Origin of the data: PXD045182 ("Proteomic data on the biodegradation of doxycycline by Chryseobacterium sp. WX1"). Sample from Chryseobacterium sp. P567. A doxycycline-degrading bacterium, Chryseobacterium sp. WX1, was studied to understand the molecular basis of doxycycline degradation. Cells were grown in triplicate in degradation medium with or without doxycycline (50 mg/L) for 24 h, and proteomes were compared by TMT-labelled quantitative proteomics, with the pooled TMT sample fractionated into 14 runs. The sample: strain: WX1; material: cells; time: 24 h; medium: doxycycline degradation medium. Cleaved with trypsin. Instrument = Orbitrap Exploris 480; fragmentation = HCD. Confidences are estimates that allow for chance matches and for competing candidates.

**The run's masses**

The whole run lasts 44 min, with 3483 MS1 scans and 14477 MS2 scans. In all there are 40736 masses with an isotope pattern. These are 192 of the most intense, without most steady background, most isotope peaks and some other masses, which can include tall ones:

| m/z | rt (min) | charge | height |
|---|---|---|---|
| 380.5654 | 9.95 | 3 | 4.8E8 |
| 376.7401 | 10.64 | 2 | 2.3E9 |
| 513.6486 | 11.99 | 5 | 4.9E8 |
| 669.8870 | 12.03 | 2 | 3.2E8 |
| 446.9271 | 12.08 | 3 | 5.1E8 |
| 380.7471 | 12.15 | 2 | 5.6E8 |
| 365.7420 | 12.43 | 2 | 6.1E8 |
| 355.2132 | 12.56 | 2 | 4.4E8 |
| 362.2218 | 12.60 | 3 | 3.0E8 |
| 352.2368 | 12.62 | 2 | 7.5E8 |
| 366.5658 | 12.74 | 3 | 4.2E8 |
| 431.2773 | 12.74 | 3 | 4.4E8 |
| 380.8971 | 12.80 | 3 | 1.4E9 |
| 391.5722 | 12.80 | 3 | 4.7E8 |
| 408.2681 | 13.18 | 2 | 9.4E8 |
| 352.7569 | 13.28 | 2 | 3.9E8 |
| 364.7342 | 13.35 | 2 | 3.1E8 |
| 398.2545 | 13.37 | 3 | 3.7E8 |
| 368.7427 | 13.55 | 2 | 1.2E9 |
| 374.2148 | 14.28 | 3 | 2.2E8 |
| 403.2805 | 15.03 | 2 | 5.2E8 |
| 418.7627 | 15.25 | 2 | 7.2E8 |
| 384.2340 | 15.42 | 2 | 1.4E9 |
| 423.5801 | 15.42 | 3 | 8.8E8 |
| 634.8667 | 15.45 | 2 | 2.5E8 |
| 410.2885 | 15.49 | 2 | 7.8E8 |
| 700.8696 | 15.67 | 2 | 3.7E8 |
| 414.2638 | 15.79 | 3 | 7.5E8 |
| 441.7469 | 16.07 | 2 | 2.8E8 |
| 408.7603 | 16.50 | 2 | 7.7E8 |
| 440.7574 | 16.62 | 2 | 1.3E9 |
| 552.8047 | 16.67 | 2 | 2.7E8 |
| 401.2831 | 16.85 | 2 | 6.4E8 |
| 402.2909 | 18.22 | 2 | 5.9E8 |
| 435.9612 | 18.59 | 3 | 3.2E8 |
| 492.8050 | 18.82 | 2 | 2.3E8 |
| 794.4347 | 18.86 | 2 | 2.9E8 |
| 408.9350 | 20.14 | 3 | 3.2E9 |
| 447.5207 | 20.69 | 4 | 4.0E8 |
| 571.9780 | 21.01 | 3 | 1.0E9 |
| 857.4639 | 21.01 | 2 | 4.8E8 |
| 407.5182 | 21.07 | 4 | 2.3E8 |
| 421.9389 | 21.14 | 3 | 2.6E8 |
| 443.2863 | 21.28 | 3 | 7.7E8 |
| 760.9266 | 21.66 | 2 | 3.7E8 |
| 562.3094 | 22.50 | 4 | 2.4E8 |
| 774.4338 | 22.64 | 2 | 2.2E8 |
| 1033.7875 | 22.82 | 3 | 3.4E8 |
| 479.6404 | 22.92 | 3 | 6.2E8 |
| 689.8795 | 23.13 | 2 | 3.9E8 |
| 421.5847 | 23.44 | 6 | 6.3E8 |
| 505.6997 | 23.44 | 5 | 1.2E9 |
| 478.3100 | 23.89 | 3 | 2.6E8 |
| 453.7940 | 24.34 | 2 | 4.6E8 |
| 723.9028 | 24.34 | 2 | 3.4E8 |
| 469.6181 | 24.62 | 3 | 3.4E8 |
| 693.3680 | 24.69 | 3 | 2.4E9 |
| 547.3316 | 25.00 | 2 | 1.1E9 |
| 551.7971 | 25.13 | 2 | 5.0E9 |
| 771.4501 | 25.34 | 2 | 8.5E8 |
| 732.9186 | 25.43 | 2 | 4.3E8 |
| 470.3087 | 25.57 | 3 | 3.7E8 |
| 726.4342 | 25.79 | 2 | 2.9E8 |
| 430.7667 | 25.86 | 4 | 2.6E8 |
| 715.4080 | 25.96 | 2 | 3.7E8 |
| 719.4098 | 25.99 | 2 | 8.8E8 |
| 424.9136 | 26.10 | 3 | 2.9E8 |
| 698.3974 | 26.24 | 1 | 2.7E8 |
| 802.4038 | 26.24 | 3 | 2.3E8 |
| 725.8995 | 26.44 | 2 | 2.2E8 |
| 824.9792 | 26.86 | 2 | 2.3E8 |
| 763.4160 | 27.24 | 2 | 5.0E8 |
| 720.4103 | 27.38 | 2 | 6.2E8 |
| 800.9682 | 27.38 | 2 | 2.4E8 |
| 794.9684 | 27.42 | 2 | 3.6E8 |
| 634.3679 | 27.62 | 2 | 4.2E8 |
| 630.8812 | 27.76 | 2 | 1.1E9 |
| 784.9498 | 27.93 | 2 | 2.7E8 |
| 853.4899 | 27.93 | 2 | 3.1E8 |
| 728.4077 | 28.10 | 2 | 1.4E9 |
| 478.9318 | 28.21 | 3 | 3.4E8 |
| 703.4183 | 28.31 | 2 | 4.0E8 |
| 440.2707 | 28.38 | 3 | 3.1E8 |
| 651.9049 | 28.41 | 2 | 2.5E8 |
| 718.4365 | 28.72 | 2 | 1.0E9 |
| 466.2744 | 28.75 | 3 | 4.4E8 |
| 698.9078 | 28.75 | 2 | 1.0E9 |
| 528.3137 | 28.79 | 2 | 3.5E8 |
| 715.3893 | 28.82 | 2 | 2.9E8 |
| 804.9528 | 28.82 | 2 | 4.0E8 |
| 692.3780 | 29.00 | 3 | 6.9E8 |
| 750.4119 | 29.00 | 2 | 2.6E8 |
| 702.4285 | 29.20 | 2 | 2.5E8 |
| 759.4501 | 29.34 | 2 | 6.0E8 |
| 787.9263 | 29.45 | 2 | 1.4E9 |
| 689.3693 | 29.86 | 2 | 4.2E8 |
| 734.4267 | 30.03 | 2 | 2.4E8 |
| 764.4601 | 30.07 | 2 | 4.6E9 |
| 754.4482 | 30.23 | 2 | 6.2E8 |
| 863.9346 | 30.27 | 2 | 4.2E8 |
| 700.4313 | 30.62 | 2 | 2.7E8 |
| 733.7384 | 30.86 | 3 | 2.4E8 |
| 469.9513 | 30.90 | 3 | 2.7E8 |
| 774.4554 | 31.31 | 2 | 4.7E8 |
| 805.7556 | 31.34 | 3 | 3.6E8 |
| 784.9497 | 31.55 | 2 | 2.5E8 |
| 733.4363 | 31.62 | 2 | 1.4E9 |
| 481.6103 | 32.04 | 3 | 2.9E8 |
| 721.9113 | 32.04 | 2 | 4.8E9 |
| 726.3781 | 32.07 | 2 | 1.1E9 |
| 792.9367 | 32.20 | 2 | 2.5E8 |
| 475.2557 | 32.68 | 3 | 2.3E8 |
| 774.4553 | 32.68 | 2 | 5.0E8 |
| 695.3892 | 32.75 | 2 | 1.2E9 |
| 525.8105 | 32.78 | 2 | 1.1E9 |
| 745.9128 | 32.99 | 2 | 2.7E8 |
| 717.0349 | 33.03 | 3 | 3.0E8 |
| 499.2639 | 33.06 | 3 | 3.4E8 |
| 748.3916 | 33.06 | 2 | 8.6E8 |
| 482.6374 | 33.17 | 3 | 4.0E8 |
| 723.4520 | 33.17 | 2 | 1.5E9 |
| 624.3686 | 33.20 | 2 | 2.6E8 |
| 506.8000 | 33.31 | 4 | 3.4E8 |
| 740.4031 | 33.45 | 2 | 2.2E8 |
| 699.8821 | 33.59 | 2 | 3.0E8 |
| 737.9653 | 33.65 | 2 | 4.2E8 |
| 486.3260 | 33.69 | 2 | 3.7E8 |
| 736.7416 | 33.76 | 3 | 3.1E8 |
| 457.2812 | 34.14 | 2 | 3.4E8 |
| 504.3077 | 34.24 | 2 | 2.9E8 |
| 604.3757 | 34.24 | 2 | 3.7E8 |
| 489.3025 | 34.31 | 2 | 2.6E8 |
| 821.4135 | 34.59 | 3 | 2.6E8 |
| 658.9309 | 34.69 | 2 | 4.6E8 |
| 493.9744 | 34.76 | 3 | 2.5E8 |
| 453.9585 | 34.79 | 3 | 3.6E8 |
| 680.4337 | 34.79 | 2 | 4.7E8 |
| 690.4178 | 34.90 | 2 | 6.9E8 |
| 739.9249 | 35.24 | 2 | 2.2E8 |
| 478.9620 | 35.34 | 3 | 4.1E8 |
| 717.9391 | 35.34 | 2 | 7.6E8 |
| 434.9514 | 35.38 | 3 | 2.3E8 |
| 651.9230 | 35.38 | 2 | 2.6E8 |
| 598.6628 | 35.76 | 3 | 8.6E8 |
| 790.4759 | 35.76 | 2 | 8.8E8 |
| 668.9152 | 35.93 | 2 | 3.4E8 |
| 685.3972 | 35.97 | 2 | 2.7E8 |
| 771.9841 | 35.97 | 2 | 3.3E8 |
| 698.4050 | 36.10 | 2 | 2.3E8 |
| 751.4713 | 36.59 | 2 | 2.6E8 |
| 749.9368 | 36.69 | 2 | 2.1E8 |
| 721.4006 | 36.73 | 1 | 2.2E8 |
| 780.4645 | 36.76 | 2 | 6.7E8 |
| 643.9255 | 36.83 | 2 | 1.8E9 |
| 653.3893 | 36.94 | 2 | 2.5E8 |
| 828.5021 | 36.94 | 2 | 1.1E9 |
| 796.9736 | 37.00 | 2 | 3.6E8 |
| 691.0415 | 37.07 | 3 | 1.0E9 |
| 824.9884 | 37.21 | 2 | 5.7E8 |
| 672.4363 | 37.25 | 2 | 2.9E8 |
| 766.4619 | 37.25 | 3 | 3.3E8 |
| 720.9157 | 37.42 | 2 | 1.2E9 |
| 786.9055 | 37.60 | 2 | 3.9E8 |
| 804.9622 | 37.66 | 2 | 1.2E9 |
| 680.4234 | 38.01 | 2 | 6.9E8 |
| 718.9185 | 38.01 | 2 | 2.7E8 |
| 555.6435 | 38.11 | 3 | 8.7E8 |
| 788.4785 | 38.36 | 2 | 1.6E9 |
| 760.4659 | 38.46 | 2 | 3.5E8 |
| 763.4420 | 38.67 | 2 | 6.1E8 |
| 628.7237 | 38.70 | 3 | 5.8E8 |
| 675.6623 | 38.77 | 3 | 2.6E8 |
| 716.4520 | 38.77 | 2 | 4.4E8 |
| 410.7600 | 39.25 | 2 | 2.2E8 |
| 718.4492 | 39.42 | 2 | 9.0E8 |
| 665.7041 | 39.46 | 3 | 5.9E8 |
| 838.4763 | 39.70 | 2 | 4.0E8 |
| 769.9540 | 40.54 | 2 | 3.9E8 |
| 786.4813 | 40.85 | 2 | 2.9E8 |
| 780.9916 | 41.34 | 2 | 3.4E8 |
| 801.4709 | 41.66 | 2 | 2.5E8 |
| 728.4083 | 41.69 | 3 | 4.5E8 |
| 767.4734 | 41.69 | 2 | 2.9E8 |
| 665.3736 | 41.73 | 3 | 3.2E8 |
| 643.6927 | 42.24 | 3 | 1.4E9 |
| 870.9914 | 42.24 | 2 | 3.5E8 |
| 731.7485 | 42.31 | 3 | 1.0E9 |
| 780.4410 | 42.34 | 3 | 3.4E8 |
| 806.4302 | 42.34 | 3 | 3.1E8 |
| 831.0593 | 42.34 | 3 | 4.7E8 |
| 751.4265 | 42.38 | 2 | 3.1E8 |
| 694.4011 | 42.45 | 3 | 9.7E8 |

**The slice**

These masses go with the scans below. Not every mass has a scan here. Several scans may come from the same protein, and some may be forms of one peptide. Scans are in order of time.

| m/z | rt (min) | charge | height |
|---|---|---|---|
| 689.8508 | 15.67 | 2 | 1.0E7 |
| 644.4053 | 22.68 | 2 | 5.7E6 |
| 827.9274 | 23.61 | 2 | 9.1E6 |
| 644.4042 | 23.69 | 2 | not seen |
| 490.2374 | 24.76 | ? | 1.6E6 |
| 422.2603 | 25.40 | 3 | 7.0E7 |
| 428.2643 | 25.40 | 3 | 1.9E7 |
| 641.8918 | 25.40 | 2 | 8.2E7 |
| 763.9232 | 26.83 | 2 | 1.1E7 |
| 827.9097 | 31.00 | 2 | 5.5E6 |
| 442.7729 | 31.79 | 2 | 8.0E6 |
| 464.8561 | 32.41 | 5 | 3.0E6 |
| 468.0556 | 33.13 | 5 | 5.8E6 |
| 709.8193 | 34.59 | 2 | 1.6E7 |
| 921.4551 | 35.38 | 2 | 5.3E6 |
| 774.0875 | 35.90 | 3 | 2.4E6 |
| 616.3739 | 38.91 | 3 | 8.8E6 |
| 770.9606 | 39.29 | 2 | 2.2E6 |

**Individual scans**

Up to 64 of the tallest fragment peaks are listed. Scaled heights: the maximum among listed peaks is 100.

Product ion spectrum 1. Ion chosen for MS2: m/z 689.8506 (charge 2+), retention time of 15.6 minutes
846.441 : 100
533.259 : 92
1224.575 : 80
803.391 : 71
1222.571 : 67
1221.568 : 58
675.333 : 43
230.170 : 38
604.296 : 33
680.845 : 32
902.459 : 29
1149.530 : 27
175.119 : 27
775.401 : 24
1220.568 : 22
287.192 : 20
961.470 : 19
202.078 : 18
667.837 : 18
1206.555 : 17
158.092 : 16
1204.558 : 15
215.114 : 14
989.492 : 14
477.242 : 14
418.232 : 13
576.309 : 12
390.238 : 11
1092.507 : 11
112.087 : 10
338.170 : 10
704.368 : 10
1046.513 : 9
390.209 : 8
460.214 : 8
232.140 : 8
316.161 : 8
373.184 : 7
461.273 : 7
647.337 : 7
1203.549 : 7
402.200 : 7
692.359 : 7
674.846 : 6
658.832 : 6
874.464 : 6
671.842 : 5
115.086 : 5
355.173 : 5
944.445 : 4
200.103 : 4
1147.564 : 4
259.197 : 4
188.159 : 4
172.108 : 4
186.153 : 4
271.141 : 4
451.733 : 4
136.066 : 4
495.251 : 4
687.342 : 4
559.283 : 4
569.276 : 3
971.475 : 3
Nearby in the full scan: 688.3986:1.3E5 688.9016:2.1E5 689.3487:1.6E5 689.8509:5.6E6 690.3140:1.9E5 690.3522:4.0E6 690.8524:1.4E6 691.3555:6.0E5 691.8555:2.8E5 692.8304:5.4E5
Interpreted peaks: 175.119 y1, 232.140 y2, 390.209 y4, 477.242 y5, 576.309 y6, 704.368 y7, 775.401 y8, 846.441 y9, 961.470 y10, 1092.507 y11, 287.192 b1, 418.232 b2, 533.259 b3, 604.296 b4, 675.333 b5, 803.391 b6, 902.459 b7, 989.492 b8, 1046.513 b9, 1147.564 b10, 158.092 y1-NH3, 215.114 y2-NH3, 316.161 y3-NH3, 373.184 y4-NH3, 460.214 y5-NH3, 559.283 y6-NH3, 687.342 y7-NH3, 944.445 y10-NH3, 971.475 b8-H2O, 259.197 a1, 390.238 a2, 647.337 a5, 874.464 a7, 680.845 precursor-H2O++, 172.108 internal-AQ-CO, 200.103 internal-AQ, 271.141 internal-AAQ, 112.087 immonium R-NH3, 230.170 tag ion
Peptide: [TMT6plex]-GMDAAQVSGTGR (confidence 0.99)

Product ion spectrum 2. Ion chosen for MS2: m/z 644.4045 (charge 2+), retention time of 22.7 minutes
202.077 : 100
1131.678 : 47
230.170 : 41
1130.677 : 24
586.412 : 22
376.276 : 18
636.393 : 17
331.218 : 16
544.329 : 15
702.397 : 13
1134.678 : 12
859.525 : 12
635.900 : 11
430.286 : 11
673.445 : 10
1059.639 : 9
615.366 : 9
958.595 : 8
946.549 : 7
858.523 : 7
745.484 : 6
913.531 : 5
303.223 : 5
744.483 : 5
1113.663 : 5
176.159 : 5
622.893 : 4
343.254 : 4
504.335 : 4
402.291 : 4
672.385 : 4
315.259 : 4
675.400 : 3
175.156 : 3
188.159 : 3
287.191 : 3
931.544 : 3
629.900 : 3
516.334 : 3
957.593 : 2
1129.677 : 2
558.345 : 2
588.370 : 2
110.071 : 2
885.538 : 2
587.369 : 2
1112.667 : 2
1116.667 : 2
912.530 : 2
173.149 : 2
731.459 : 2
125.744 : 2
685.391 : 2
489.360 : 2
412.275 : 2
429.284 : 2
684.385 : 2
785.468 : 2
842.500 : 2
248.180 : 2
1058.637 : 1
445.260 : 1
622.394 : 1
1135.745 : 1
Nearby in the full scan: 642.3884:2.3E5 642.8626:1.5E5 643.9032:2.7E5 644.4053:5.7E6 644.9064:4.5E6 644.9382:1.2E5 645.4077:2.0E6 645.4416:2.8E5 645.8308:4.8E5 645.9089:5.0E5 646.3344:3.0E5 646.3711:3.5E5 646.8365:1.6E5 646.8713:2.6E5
Interpreted peaks: 376.276 y1, 489.360 y2, 586.412 y3, 673.445 y4, 744.483 y5, 858.523 y6, 957.593 y7, 331.218 b1, 430.286 b2, 544.329 b3, 615.366 b4, 702.397 b5, 912.530 b7, 412.275 b2-H2O, 684.385 b5-H2O, 303.223 a1, 402.291 a2, 516.334 a3, 587.369 a4, 230.170 tag ion
Peptide: [TMT6plex]-TVNASPLK[TMT6plex] (confidence 0.99)

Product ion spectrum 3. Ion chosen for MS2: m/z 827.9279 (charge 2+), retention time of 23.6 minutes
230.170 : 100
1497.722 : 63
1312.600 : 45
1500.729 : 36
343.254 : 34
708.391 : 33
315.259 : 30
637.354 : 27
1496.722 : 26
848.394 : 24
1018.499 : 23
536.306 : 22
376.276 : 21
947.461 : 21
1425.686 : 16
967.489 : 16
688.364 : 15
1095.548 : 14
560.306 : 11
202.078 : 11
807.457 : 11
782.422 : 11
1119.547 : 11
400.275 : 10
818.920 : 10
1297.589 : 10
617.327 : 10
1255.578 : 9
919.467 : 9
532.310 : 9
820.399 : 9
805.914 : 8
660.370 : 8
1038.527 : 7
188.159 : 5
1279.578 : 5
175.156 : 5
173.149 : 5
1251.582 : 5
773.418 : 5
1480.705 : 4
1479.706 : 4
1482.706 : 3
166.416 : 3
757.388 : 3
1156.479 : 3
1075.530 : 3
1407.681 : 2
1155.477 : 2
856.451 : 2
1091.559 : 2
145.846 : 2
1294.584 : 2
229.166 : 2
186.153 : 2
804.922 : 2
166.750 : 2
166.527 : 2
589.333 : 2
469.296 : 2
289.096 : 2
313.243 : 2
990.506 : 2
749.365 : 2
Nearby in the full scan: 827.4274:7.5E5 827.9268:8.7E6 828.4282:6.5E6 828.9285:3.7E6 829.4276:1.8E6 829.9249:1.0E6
Interpreted peaks: 376.276 y1, 536.306 y2, 637.354 y3, 708.391 y4, 807.457 y5, 967.489 y6, 1038.527 y7, 1095.548 y8, 1255.578 y9, 1312.600 y10, 343.254 b1, 400.275 b2, 560.306 b3, 617.327 b4, 688.364 b5, 848.394 b6, 947.461 b7, 1018.499 b8, 1119.547 b9, 1279.578 b10, 1294.584 y10-H2O, 315.259 a1, 532.310 a3, 589.333 a4, 660.370 a5, 820.399 a6, 919.467 a7, 990.506 a8, 1091.559 a9, 1251.582 a10, 818.920 precursor-H2O++, 289.096 internal-C[Carbamidomethyl]GA, 230.170 tag ion
Peptide: [TMT6plex]-IGC[Carbamidomethyl]GAC[Carbamidomethyl]VATC[Carbamidomethyl]K[TMT6plex] (confidence 0.99)

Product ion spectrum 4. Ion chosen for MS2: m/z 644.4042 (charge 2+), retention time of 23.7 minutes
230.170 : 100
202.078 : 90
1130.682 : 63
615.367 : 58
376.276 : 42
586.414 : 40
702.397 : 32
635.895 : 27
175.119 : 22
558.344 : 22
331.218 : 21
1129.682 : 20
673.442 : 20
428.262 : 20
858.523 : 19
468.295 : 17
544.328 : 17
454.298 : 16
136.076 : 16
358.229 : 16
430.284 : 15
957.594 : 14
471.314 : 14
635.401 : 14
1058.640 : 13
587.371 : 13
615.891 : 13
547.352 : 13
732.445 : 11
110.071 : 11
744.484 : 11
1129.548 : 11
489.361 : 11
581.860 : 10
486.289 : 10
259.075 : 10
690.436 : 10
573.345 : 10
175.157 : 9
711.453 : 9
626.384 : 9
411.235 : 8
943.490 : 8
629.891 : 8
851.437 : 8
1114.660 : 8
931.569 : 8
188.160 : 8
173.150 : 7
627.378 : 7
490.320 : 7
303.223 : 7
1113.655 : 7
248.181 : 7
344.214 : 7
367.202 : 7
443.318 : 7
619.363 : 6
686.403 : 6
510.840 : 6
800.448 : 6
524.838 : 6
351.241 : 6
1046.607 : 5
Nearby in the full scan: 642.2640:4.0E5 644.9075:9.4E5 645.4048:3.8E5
Same precursor as scan 2. The peaks in common include scan 2's b5, y1, y2, y3, y4, y5, y6 and y7.
Interpreted peaks: 376.276 y1, 489.361 y2, 586.414 y3, 673.442 y4, 744.484 y5, 858.523 y6, 957.594 y7, 331.218 b1, 430.284 b2, 544.328 b3, 615.367 b4, 702.397 b5, 303.223 a1, 587.371 a4, 635.401 precursor-H2O++, 635.895 precursor-NH3++, 230.170 tag ion
Peptide: [TMT6plex]-TVNASPLK[TMT6plex] (confidence 0.99)

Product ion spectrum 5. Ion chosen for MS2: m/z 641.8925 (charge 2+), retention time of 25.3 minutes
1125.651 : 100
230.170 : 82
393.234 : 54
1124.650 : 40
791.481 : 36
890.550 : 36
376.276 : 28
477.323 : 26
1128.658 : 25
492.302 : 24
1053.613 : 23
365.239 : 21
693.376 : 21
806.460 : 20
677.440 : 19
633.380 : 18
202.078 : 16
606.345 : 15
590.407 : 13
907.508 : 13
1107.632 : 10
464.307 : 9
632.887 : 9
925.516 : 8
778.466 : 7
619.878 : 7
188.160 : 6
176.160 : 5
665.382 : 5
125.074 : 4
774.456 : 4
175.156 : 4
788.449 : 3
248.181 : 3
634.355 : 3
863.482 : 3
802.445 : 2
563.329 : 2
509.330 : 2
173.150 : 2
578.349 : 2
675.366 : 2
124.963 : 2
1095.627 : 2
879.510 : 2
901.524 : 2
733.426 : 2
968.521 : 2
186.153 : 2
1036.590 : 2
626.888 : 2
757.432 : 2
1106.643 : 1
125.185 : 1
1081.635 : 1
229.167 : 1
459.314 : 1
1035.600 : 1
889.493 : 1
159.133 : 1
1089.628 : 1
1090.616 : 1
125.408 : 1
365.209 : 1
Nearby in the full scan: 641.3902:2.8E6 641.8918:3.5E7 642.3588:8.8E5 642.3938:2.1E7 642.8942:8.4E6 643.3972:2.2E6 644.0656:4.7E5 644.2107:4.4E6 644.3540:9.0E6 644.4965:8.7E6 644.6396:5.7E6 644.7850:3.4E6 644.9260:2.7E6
Interpreted peaks: 376.276 y1, 477.323 y2, 590.407 y3, 677.440 y4, 791.481 y5, 890.550 y6, 393.234 b1, 492.302 b2, 606.345 b3, 693.376 b4, 806.460 b5, 907.508 b6, 459.314 y2-H2O, 774.456 y5-NH3, 675.366 b4-H2O, 788.449 b5-H2O, 889.493 b6-H2O, 365.239 a1, 464.307 a2, 578.349 a3, 665.382 a4, 778.466 a5, 879.510 a6, 632.887 precursor-H2O++, 633.380 precursor-NH3++, 230.170 tag ion
Peptide: [TMT6plex]-YVNSLTK[TMT6plex] (confidence 0.99)

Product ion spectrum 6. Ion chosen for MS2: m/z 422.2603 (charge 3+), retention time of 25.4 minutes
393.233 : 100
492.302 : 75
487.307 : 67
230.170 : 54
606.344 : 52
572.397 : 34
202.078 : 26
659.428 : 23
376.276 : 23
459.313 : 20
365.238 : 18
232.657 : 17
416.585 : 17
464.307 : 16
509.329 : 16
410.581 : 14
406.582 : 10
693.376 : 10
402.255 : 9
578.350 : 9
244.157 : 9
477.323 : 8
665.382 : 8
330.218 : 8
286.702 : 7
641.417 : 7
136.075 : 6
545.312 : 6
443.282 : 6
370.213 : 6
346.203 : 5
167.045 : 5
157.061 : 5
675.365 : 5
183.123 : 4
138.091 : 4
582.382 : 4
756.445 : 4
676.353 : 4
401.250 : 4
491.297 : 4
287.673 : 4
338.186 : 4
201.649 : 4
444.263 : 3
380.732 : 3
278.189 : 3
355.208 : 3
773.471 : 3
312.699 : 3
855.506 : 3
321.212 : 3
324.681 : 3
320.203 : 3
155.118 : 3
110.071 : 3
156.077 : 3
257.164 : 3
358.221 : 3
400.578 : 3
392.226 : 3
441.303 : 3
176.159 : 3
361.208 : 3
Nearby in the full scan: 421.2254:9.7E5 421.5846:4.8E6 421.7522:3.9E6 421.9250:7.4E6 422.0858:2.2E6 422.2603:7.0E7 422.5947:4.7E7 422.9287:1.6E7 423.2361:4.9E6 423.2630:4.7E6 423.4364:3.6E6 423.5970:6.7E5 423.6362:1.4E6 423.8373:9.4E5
Compared with scan 5, this peptide measures about 18.01 Da lighter. Shared peaks include scan 5's b1, b2, b3, b4 and y1. Shifted by that mass: that scan's y2 to 459.313, y3 to 572.397, y4 to 659.428, y5 to 773.471.
Interpreted peaks: 376.276 y1, 459.313 y2, 572.397 y3, 286.702 y3++, 659.428 y4, 330.218 y4++, 773.471 y5, 393.233 b1, 492.302 b2, 606.344 b3, 693.376 b4, 441.303 y2-H2O, 278.189 y3-NH3++, 641.417 y4-H2O, 321.212 y4-H2O++, 756.445 y5-NH3, 855.506 y6-NH3, 675.365 b4-H2O, 676.353 b4-NH3, 365.238 a1, 464.307 a2, 578.350 a3, 665.382 a4, 416.585 precursor-NH3+++, 136.075 immonium Y, 230.170 tag ion
Peptide: [TMT6plex]-YVNSLT[Dehydrated]K[TMT6plex] (confidence 0.90)

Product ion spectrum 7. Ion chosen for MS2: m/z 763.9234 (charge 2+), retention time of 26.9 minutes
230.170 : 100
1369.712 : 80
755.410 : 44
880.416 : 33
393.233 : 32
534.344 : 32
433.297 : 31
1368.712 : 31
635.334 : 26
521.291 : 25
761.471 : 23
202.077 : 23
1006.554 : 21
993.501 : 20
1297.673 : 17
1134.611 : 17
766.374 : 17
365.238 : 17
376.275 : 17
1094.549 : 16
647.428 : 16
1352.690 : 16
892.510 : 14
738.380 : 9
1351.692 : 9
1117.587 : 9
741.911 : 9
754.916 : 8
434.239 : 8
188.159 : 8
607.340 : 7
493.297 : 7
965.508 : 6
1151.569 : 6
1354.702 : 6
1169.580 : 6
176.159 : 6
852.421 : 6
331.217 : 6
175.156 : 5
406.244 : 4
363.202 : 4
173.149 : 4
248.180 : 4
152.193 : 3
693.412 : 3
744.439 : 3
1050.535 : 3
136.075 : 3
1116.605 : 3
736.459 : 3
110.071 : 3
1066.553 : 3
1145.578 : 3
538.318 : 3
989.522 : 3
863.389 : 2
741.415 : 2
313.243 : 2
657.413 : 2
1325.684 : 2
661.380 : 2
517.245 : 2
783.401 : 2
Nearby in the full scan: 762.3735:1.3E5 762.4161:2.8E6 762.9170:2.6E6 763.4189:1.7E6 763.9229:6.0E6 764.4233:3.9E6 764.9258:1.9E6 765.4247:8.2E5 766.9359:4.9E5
Interpreted peaks: 376.275 y1, 433.297 y2, 534.344 y3, 647.428 y4, 761.471 y5, 892.510 y6, 1006.554 y7, 1134.611 y8, 393.233 b1, 521.291 b2, 635.334 b3, 766.374 b4, 880.416 b5, 993.501 b6, 1094.549 b7, 1151.569 b8, 744.439 y5-NH3, 989.522 y7-NH3, 1116.605 y8-H2O, 1117.587 y8-NH3, 863.389 b5-NH3, 365.238 a1, 493.297 a2, 607.340 a3, 738.380 a4, 852.421 a5, 965.508 a6, 1066.553 a7, 754.916 precursor-H2O++, 755.410 precursor-NH3++, 136.075 immonium Y, 230.170 tag ion
Peptide: [TMT6plex]-YQNMNLTGK[TMT6plex] (confidence 0.99)

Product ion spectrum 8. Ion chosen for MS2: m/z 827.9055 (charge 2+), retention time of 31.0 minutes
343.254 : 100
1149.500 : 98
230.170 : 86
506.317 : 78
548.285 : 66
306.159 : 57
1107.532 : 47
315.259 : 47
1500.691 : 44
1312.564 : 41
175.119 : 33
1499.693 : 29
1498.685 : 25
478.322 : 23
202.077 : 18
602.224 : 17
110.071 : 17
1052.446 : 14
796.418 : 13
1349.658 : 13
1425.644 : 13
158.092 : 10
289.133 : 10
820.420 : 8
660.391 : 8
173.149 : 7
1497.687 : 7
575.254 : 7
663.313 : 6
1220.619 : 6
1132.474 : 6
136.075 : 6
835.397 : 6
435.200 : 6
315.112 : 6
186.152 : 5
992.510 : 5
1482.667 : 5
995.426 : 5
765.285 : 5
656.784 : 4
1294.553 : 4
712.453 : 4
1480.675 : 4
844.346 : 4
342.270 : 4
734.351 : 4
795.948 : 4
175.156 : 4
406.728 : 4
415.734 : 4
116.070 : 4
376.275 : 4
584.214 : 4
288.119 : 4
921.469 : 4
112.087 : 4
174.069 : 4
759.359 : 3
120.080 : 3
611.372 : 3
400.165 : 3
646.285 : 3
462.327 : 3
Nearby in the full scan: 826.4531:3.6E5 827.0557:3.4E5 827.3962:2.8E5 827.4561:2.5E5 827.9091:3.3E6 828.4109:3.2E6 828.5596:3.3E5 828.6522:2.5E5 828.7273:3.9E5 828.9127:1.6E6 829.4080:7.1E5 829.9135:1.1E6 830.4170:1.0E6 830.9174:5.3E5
Interpreted peaks: 175.119 y1, 306.159 y2, 435.200 y3, 548.285 y4, 663.313 y5, 734.351 y6, 835.397 y7, 995.426 y8, 1052.446 y9, 1149.500 y10, 575.254 y10++, 1312.564 y11, 656.784 y11++, 343.254 b1, 506.317 b2, 660.391 b4, 820.420 b5, 921.469 b6, 992.510 b7, 1107.532 b8, 1220.619 b9, 1349.658 b10, 158.092 y1-NH3, 289.133 y2-NH3, 646.285 y5-NH3, 1132.474 y10-NH3, 1294.553 y11-H2O, 315.259 a1, 478.322 a2, 288.119 internal-TAD, 315.112 internal-PGC[Carbamidomethyl], 602.224 internal-PGC[Carbamidomethyl]TAD, 112.087 immonium R-NH3, 136.075 immonium Y, 230.170 tag ion
Peptide: [TMT6plex]-LYPGC[Carbamidomethyl]TADIEMR (confidence 0.90)

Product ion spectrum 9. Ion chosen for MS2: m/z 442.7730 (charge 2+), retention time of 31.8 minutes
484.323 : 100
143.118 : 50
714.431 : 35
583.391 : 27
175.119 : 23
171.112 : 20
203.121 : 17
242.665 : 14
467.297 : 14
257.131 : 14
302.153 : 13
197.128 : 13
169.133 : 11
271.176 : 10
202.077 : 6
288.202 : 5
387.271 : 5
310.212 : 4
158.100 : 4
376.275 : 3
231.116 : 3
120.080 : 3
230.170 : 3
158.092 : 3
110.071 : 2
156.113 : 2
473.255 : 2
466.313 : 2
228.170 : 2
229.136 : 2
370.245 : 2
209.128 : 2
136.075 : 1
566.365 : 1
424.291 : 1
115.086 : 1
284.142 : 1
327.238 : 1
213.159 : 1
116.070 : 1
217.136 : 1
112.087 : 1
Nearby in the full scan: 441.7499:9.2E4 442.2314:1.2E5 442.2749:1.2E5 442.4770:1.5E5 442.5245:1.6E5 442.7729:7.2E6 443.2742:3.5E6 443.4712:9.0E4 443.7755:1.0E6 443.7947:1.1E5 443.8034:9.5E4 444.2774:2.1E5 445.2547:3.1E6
Interpreted peaks: 175.119 y1, 288.202 y2, 387.271 y3, 484.323 y4, 242.665 y4++, 583.391 y5, 714.431 y6, 171.112 b2, 302.153 b3, 158.092 y1-NH3, 271.176 y2-NH3, 370.245 y3-NH3, 466.313 y4-H2O, 467.297 y4-NH3, 566.365 y5-NH3, 284.142 b3-H2O, 143.118 a2, 169.133 internal-VP-CO, 197.128 internal-VP, 203.121 internal-MV-CO, 213.159 internal-VL, 231.116 internal-MV, 310.212 internal-PVL, 112.087 immonium R-NH3
Peptide: GLMVPVLR (confidence 0.99)

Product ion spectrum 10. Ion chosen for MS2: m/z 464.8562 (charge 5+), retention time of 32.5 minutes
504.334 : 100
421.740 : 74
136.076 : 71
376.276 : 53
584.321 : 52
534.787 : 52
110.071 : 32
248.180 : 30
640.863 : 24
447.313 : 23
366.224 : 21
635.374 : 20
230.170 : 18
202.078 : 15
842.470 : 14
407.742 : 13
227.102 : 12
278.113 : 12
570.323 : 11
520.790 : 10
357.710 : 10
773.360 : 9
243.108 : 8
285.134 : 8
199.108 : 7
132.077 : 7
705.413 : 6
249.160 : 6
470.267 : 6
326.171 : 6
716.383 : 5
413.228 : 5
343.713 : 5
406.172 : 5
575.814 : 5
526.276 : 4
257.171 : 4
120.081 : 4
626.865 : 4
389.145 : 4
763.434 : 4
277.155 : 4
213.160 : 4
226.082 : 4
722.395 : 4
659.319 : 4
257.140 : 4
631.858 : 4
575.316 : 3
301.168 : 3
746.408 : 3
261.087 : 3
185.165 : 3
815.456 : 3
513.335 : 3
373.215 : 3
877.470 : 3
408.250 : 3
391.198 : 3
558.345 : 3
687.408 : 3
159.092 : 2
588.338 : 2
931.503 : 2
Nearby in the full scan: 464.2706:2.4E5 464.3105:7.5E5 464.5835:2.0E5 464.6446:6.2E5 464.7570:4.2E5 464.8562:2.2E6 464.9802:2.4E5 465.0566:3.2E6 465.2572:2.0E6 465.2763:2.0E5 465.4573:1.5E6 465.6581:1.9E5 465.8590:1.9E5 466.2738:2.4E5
Interpreted peaks: 376.276 y1, 447.313 y2, 504.334 y3, 635.374 y4, 763.434 y5, 877.470 y6, 301.168 b3++, 357.710 b4++, 842.470 b5, 421.740 b5++, 470.267 b6++, 534.787 b7++, 584.321 b8++, 640.863 b9++, 722.395 b10++, 746.408 y5-NH3, 413.228 b5-NH3++, 526.276 b7-NH3++, 575.316 b8-H2O++, 631.858 b9-H2O++, 185.165 internal-VL-CO, 199.108 internal-PE-CO, 213.160 internal-VL, 227.102 internal-PE, 243.108 internal-NQ, 249.160 internal-LY-CO, 277.155 internal-LY, 278.113 internal-YN, 326.171 internal-PEV, 391.198 internal-LYN, 406.172 internal-YNQ, 110.071 immonium H, 120.081 immonium F, 136.076 immonium Y, 230.170 tag ion, 575.814 b8-H2O++ isotope
Peptide: [TMT6plex]-HFSLQPEVLYNQMGAK[TMT6plex] (confidence 0.99)

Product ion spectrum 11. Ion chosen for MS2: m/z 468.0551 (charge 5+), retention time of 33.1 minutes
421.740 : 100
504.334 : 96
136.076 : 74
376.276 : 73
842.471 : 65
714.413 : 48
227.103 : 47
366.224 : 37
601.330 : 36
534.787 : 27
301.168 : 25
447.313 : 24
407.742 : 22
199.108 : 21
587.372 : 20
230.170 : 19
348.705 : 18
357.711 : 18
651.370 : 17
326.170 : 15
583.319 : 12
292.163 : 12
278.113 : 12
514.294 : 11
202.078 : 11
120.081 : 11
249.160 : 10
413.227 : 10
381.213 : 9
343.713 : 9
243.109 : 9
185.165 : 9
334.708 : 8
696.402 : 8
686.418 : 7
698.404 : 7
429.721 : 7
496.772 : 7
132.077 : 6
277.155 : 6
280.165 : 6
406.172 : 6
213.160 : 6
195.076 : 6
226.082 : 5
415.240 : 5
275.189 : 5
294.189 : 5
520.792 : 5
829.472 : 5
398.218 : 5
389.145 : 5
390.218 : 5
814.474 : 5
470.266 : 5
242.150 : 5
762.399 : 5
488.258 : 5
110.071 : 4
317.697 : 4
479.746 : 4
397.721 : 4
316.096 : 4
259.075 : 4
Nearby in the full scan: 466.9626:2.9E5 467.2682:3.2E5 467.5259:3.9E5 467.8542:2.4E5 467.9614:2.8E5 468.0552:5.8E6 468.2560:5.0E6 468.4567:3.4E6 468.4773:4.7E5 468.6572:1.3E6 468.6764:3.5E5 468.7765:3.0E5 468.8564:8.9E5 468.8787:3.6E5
Compared with scan 10, this peptide measures about 15.99 Da heavier. Shared peaks include that scan's b4++, b5, b5++, b6++, b7++, y1, y2 and y3. Shifted by that mass: scan 10's y4 to 651.370.
Interpreted peaks: 376.276 y1, 447.313 y2, 504.334 y3, 651.370 y4, 390.218 y5++, 514.294 b2, 601.330 b3, 301.168 b3++, 714.413 b4, 357.711 b4++, 842.471 b5, 421.740 b5++, 470.266 b6++, 534.787 b7++, 587.372 y4-CH4SO, 762.399 y5-NH3, 829.472 y6-CH4SO, 583.319 b3-H2O, 292.163 b3-H2O++, 696.402 b4-H2O, 348.705 b4-H2O++, 413.227 b5-NH3++, 686.418 a4, 814.474 a5, 185.165 internal-VL-CO, 199.108 internal-PE-CO, 213.160 internal-VL, 227.103 internal-PE, 242.150 internal-LQ, 243.109 internal-NQ, 249.160 internal-LY-CO, 277.155 internal-LY, 278.113 internal-YN, 326.170 internal-PEV, 406.172 internal-YNQ, 110.071 immonium H, 120.081 immonium F, 136.076 immonium Y, 230.170 tag ion
Peptide: [TMT6plex]-HFSLQPEVLYNQM[Oxidation]GAK[TMT6plex] (confidence 0.99)

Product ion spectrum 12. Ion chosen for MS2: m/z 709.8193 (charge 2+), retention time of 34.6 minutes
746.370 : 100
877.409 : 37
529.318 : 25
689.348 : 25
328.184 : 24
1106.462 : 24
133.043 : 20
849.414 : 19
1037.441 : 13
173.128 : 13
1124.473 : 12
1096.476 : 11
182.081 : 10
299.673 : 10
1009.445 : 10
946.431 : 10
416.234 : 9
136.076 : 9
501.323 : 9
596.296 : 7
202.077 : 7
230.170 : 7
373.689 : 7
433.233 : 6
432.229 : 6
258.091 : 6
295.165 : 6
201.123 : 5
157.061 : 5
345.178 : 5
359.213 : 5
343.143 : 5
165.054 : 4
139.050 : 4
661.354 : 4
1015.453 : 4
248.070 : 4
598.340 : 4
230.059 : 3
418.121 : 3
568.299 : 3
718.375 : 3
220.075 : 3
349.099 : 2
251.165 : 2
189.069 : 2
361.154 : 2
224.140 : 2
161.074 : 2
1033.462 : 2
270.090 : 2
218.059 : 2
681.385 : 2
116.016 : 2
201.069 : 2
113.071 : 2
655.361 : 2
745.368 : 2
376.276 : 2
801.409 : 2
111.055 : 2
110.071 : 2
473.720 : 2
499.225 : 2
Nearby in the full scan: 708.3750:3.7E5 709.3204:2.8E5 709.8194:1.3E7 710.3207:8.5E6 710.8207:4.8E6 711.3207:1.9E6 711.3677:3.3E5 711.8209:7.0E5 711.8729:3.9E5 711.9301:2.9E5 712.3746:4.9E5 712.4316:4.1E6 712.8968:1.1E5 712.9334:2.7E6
Interpreted peaks: 182.081 y1, 295.165 y2, 359.213 b1, 416.234 b2, 529.318 b3, 689.348 b4, 746.370 b5, 877.409 b6, 1037.441 b7, 1124.473 b8, 1106.462 b8-H2O, 501.323 a3, 661.354 a4, 718.375 a5, 849.414 a6, 1009.445 a7, 1096.476 a8, 161.074 internal-GM-CO, 173.128 internal-SL-CO, 189.069 internal-GM, 201.123 internal-SL, 218.059 internal-C[Carbamidomethyl]G, 220.075 internal-C[Carbamidomethyl]S-CO, 230.059 internal-C[Carbamidomethyl]S-H2O, 248.070 internal-C[Carbamidomethyl]S, 343.143 internal-C[Carbamidomethyl]SL-H2O, 349.099 internal-C[Carbamidomethyl]GM, 361.154 internal-C[Carbamidomethyl]SL, 133.043 immonium C(cam), 136.076 immonium Y, 230.170 tag ion
Peptide: [TMT6plex]-EGIC[Carbamidomethyl]GMC[Carbamidomethyl]SLY (confidence 0.99)

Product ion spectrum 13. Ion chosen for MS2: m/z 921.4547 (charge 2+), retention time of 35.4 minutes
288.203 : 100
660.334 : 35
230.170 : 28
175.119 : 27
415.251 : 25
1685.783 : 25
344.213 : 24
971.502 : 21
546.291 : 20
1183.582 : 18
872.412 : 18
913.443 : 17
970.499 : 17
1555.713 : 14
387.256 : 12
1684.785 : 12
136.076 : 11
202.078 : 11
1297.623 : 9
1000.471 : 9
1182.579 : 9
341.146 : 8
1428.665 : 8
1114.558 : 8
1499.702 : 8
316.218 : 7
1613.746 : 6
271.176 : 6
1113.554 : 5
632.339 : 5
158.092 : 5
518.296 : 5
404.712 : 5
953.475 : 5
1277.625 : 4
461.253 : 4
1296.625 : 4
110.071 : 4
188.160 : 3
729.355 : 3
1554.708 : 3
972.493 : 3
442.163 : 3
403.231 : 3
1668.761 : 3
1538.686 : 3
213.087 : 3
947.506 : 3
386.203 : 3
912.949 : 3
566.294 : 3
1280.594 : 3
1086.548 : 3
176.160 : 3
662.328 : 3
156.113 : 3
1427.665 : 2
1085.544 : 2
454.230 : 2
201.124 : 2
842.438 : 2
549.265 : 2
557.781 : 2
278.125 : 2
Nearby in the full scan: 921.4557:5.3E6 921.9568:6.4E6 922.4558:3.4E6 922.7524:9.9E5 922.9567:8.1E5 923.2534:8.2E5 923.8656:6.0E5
Interpreted peaks: 175.119 y1, 288.203 y2, 403.231 y3, 566.294 y4, 729.355 y5, 842.438 y6, 970.499 y7, 1182.579 y9, 1296.625 y10, 1427.665 y11, 344.213 b1, 415.251 b2, 546.291 b3, 660.334 b4, 872.412 b6, 1000.471 b7, 1113.554 b8, 1554.708 b11, 158.092 y1-NH3, 271.176 y2-NH3, 386.203 y3-NH3, 549.265 y4-NH3, 953.475 y7-NH3, 316.218 a1, 387.256 a2, 518.296 a3, 632.339 a4, 912.949 precursor-NH3++, 213.087 internal-PD, 341.146 internal-PDQ, 442.163 internal-YYD, 454.230 internal-PDQL, 136.076 immonium Y, 230.170 tag ion, 971.502 y7 isotope
Peptide: [TMT6plex]-NAMNPDQLYYDLR (confidence 0.99)

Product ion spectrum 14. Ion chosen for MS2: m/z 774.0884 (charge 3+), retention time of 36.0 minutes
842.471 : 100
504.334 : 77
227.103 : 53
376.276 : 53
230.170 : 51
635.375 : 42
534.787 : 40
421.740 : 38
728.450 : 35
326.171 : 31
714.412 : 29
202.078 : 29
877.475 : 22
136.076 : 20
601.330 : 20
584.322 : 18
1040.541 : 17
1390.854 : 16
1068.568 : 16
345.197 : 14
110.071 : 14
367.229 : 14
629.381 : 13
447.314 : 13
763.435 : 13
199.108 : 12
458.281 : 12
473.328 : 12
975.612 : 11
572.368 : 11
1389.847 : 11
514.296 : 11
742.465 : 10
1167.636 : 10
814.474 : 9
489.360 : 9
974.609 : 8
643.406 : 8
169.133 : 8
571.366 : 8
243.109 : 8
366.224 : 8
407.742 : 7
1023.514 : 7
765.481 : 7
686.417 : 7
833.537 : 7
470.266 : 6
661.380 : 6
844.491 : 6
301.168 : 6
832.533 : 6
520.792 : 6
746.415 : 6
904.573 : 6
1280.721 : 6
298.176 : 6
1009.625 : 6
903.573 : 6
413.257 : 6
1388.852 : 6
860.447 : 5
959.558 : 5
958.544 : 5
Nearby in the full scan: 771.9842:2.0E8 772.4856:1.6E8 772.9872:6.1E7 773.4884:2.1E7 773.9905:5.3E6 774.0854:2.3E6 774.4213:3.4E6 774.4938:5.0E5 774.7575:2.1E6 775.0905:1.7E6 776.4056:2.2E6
Same neutral mass as scan 10, in a different charge state, but 4 min later. Recurring here: scan 10's b7++, b8++, y1, y2, y3, y4, y5 and y6.
Interpreted peaks: 376.276 y1, 447.314 y2, 504.334 y3, 635.375 y4, 763.435 y5, 877.475 y6, 1040.541 y7, 367.229 b1, 514.296 b2, 601.330 b3, 301.168 b3++, 714.412 b4, 842.471 b5, 421.740 b5++, 470.266 b6++, 1068.568 b7, 534.787 b7++, 1167.636 b8, 584.322 b8++, 1280.721 b9, 860.447 y6-NH3, 1023.514 y7-NH3, 686.417 a4, 814.474 a5, 199.108 internal-PE-CO, 227.103 internal-PE, 243.109 internal-NQ, 326.171 internal-PEV, 110.071 immonium H, 136.076 immonium Y, 230.170 tag ion
Peptide: [TMT6plex]-HFSLQPEVLYNQMGAK[TMT6plex] (confidence 0.99)

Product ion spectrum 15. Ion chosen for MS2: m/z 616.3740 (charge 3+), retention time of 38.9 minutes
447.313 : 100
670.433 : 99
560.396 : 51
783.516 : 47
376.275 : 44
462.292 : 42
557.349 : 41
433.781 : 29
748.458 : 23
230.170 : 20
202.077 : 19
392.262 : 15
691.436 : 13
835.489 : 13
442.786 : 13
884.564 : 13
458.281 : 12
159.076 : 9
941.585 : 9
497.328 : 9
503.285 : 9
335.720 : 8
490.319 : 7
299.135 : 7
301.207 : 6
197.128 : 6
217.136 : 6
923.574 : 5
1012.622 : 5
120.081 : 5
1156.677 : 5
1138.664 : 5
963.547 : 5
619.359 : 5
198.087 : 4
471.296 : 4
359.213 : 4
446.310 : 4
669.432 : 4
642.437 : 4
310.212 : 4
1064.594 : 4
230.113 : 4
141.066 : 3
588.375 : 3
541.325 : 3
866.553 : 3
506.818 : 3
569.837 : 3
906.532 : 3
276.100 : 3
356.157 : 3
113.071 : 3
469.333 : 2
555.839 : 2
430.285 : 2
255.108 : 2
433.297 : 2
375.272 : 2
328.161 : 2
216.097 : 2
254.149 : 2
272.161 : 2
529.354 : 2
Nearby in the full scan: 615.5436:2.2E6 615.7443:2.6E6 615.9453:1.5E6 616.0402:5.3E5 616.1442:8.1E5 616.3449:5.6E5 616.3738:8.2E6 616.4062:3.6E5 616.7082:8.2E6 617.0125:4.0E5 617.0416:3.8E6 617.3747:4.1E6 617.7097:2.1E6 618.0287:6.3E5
Interpreted peaks: 376.275 y1, 447.313 y2, 560.396 y3, 691.436 y4, 748.458 y5, 835.489 y6, 906.532 y7, 963.547 y8, 1064.594 y9, 359.213 b1, 458.281 b2, 557.349 b3, 670.433 b4, 783.516 b5, 884.564 b6, 941.585 b7, 1012.622 b8, 1156.677 b10, 866.553 b6-H2O, 923.574 b7-H2O, 1138.664 b10-H2O, 430.285 a2, 529.354 a3, 642.437 a4, 141.066 internal-TG-H2O, 159.076 internal-TG, 198.087 internal-GAS-H2O, 216.097 internal-GAS, 230.113 internal-TGA, 254.149 internal-ITG-H2O, 272.161 internal-ITG, 276.100 internal-SGM, 230.170 tag ion
Peptide: [TMT6plex]-EVVLITGASGMIAK[TMT6plex] (confidence 0.99)

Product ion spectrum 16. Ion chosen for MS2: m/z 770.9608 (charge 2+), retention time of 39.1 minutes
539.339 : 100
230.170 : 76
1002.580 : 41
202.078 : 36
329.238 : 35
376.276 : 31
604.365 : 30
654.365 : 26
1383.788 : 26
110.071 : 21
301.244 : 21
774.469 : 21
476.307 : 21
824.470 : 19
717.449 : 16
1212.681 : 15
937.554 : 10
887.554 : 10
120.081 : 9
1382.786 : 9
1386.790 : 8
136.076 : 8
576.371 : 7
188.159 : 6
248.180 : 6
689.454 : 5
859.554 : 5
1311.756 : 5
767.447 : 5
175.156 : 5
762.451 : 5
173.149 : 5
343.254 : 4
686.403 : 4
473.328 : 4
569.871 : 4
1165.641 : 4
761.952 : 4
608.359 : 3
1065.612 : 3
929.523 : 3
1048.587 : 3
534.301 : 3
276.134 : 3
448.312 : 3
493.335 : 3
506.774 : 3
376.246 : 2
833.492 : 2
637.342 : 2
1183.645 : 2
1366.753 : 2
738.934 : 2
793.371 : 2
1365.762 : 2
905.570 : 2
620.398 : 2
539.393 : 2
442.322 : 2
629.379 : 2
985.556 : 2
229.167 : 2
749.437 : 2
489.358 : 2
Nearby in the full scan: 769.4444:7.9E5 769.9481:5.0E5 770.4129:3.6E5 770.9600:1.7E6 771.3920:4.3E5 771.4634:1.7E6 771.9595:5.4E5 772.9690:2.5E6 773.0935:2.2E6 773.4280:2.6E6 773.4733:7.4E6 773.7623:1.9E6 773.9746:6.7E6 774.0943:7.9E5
Interpreted peaks: 376.276 y1, 539.339 y2, 654.365 y3, 767.447 y4, 824.470 y5, 937.554 y6, 1065.612 y7, 1212.681 y8, 329.238 b1, 476.307 b2, 604.365 b3, 717.449 b4, 774.469 b5, 887.554 b6, 1002.580 b7, 1165.641 b8, 637.342 y3-NH3, 749.437 y4-H2O, 1048.587 y7-NH3, 985.556 b7-NH3, 301.244 a1, 448.312 a2, 576.371 a3, 689.454 a4, 859.554 a6, 761.952 precursor-H2O++, 762.451 precursor-NH3++, 276.134 internal-FQ, 120.081 immonium F, 136.076 immonium Y, 230.170 tag ion
Peptide: [TMT6plex]-VFQLGLN[Deamidated]YK[TMT6plex] (confidence 0.99)

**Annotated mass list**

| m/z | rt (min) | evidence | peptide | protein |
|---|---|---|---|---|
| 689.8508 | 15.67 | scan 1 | [TMT6plex]-GMDAAQVSGTGR | odhB |
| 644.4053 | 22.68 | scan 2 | [TMT6plex]-TVNASPLK[TMT6plex] | PorT family protein (A0A411DMS7) |
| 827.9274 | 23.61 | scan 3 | [TMT6plex]-IGC[Carbamidomethyl]GAC[Carbamidomethyl]VATC[Carbamidomethyl]K[TMT6plex] | Succinate dehydrogenase/fumarate reductase iron-sulfur subunit (A0A411DIA9) |
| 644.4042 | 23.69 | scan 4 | [TMT6plex]-TVNASPLK[TMT6plex] | PorT family protein (A0A411DMS7) |
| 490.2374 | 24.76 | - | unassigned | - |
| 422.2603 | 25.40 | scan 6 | [TMT6plex]-YVNSLT[Dehydrated]K[TMT6plex] | PorT family protein (A0A411DMS7) |
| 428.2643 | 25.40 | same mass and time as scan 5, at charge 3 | [TMT6plex]-YVNSLTK[TMT6plex] | PorT family protein (A0A411DMS7) |
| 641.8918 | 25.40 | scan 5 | [TMT6plex]-YVNSLTK[TMT6plex] | PorT family protein (A0A411DMS7) |
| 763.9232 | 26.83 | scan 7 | [TMT6plex]-YQNMNLTGK[TMT6plex] | Translocation/assembly module TamB (A0A411DKE7) |
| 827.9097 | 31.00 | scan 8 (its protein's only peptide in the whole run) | [TMT6plex]-LYPGC[Carbamidomethyl]TADIEMR | Vgr family protein (A0AAD0YX13) (rests on one peptide) |
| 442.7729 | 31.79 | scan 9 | GLMVPVLR | odhB |
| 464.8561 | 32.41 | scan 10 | [TMT6plex]-HFSLQPEVLYNQMGAK[TMT6plex] | PorT family protein (A0A411DMS7) |
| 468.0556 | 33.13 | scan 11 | [TMT6plex]-HFSLQPEVLYNQM[Oxidation]GAK[TMT6plex] | PorT family protein (A0A411DMS7) |
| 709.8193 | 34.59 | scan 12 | [TMT6plex]-EGIC[Carbamidomethyl]GMC[Carbamidomethyl]SLY | Succinate dehydrogenase/fumarate reductase iron-sulfur subunit (A0A411DIA9) |
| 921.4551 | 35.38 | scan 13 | [TMT6plex]-NAMNPDQLYYDLR | Translocation/assembly module TamB (A0A411DKE7) |
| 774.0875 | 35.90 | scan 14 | [TMT6plex]-HFSLQPEVLYNQMGAK[TMT6plex] | PorT family protein (A0A411DMS7) |
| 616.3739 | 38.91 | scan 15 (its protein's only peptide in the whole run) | [TMT6plex]-EVVLITGASGMIAK[TMT6plex] | TIGR01777 family protein (A0A411DQH0) (rests on one peptide) |
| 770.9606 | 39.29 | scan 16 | [TMT6plex]-VFQLGLN[Deamidated]YK[TMT6plex] | PorT family protein (A0A411DMS7) |

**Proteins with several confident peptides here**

- Scans 1 and 9: 2 peptides of Dihydrolipoyllysine-residue succinyltransferase component of 2-oxoglutarate dehydrogenase complex (odhB, A0A411DL09, Chryseobacterium indologenes). These scans cover residues 139-150 and 282-289 of its 417 residues.
- Scans 2, 4, 5, 6, 10, 11, 14 and 16: 4 peptides of PorT family protein (EU348_10875, A0A411DMS7, Chryseobacterium indologenes). These scans cover residues 29-36, 82-97, 210-216 and 230-238 of its 239 residues.
- Scans 3 and 12: 2 peptides of Succinate dehydrogenase/fumarate reductase iron-sulfur subunit (EU348_02090, A0A411DIA9, Chryseobacterium indologenes). These scans cover residues 66-75 and 167-177 of its 255 residues.
- Scans 7 and 13: 2 peptides of Translocation/assembly module TamB (EU348_06300, A0A411DKE7, Chryseobacterium indologenes). These scans cover residues 514-526 and 655-663 of its 1675 residues.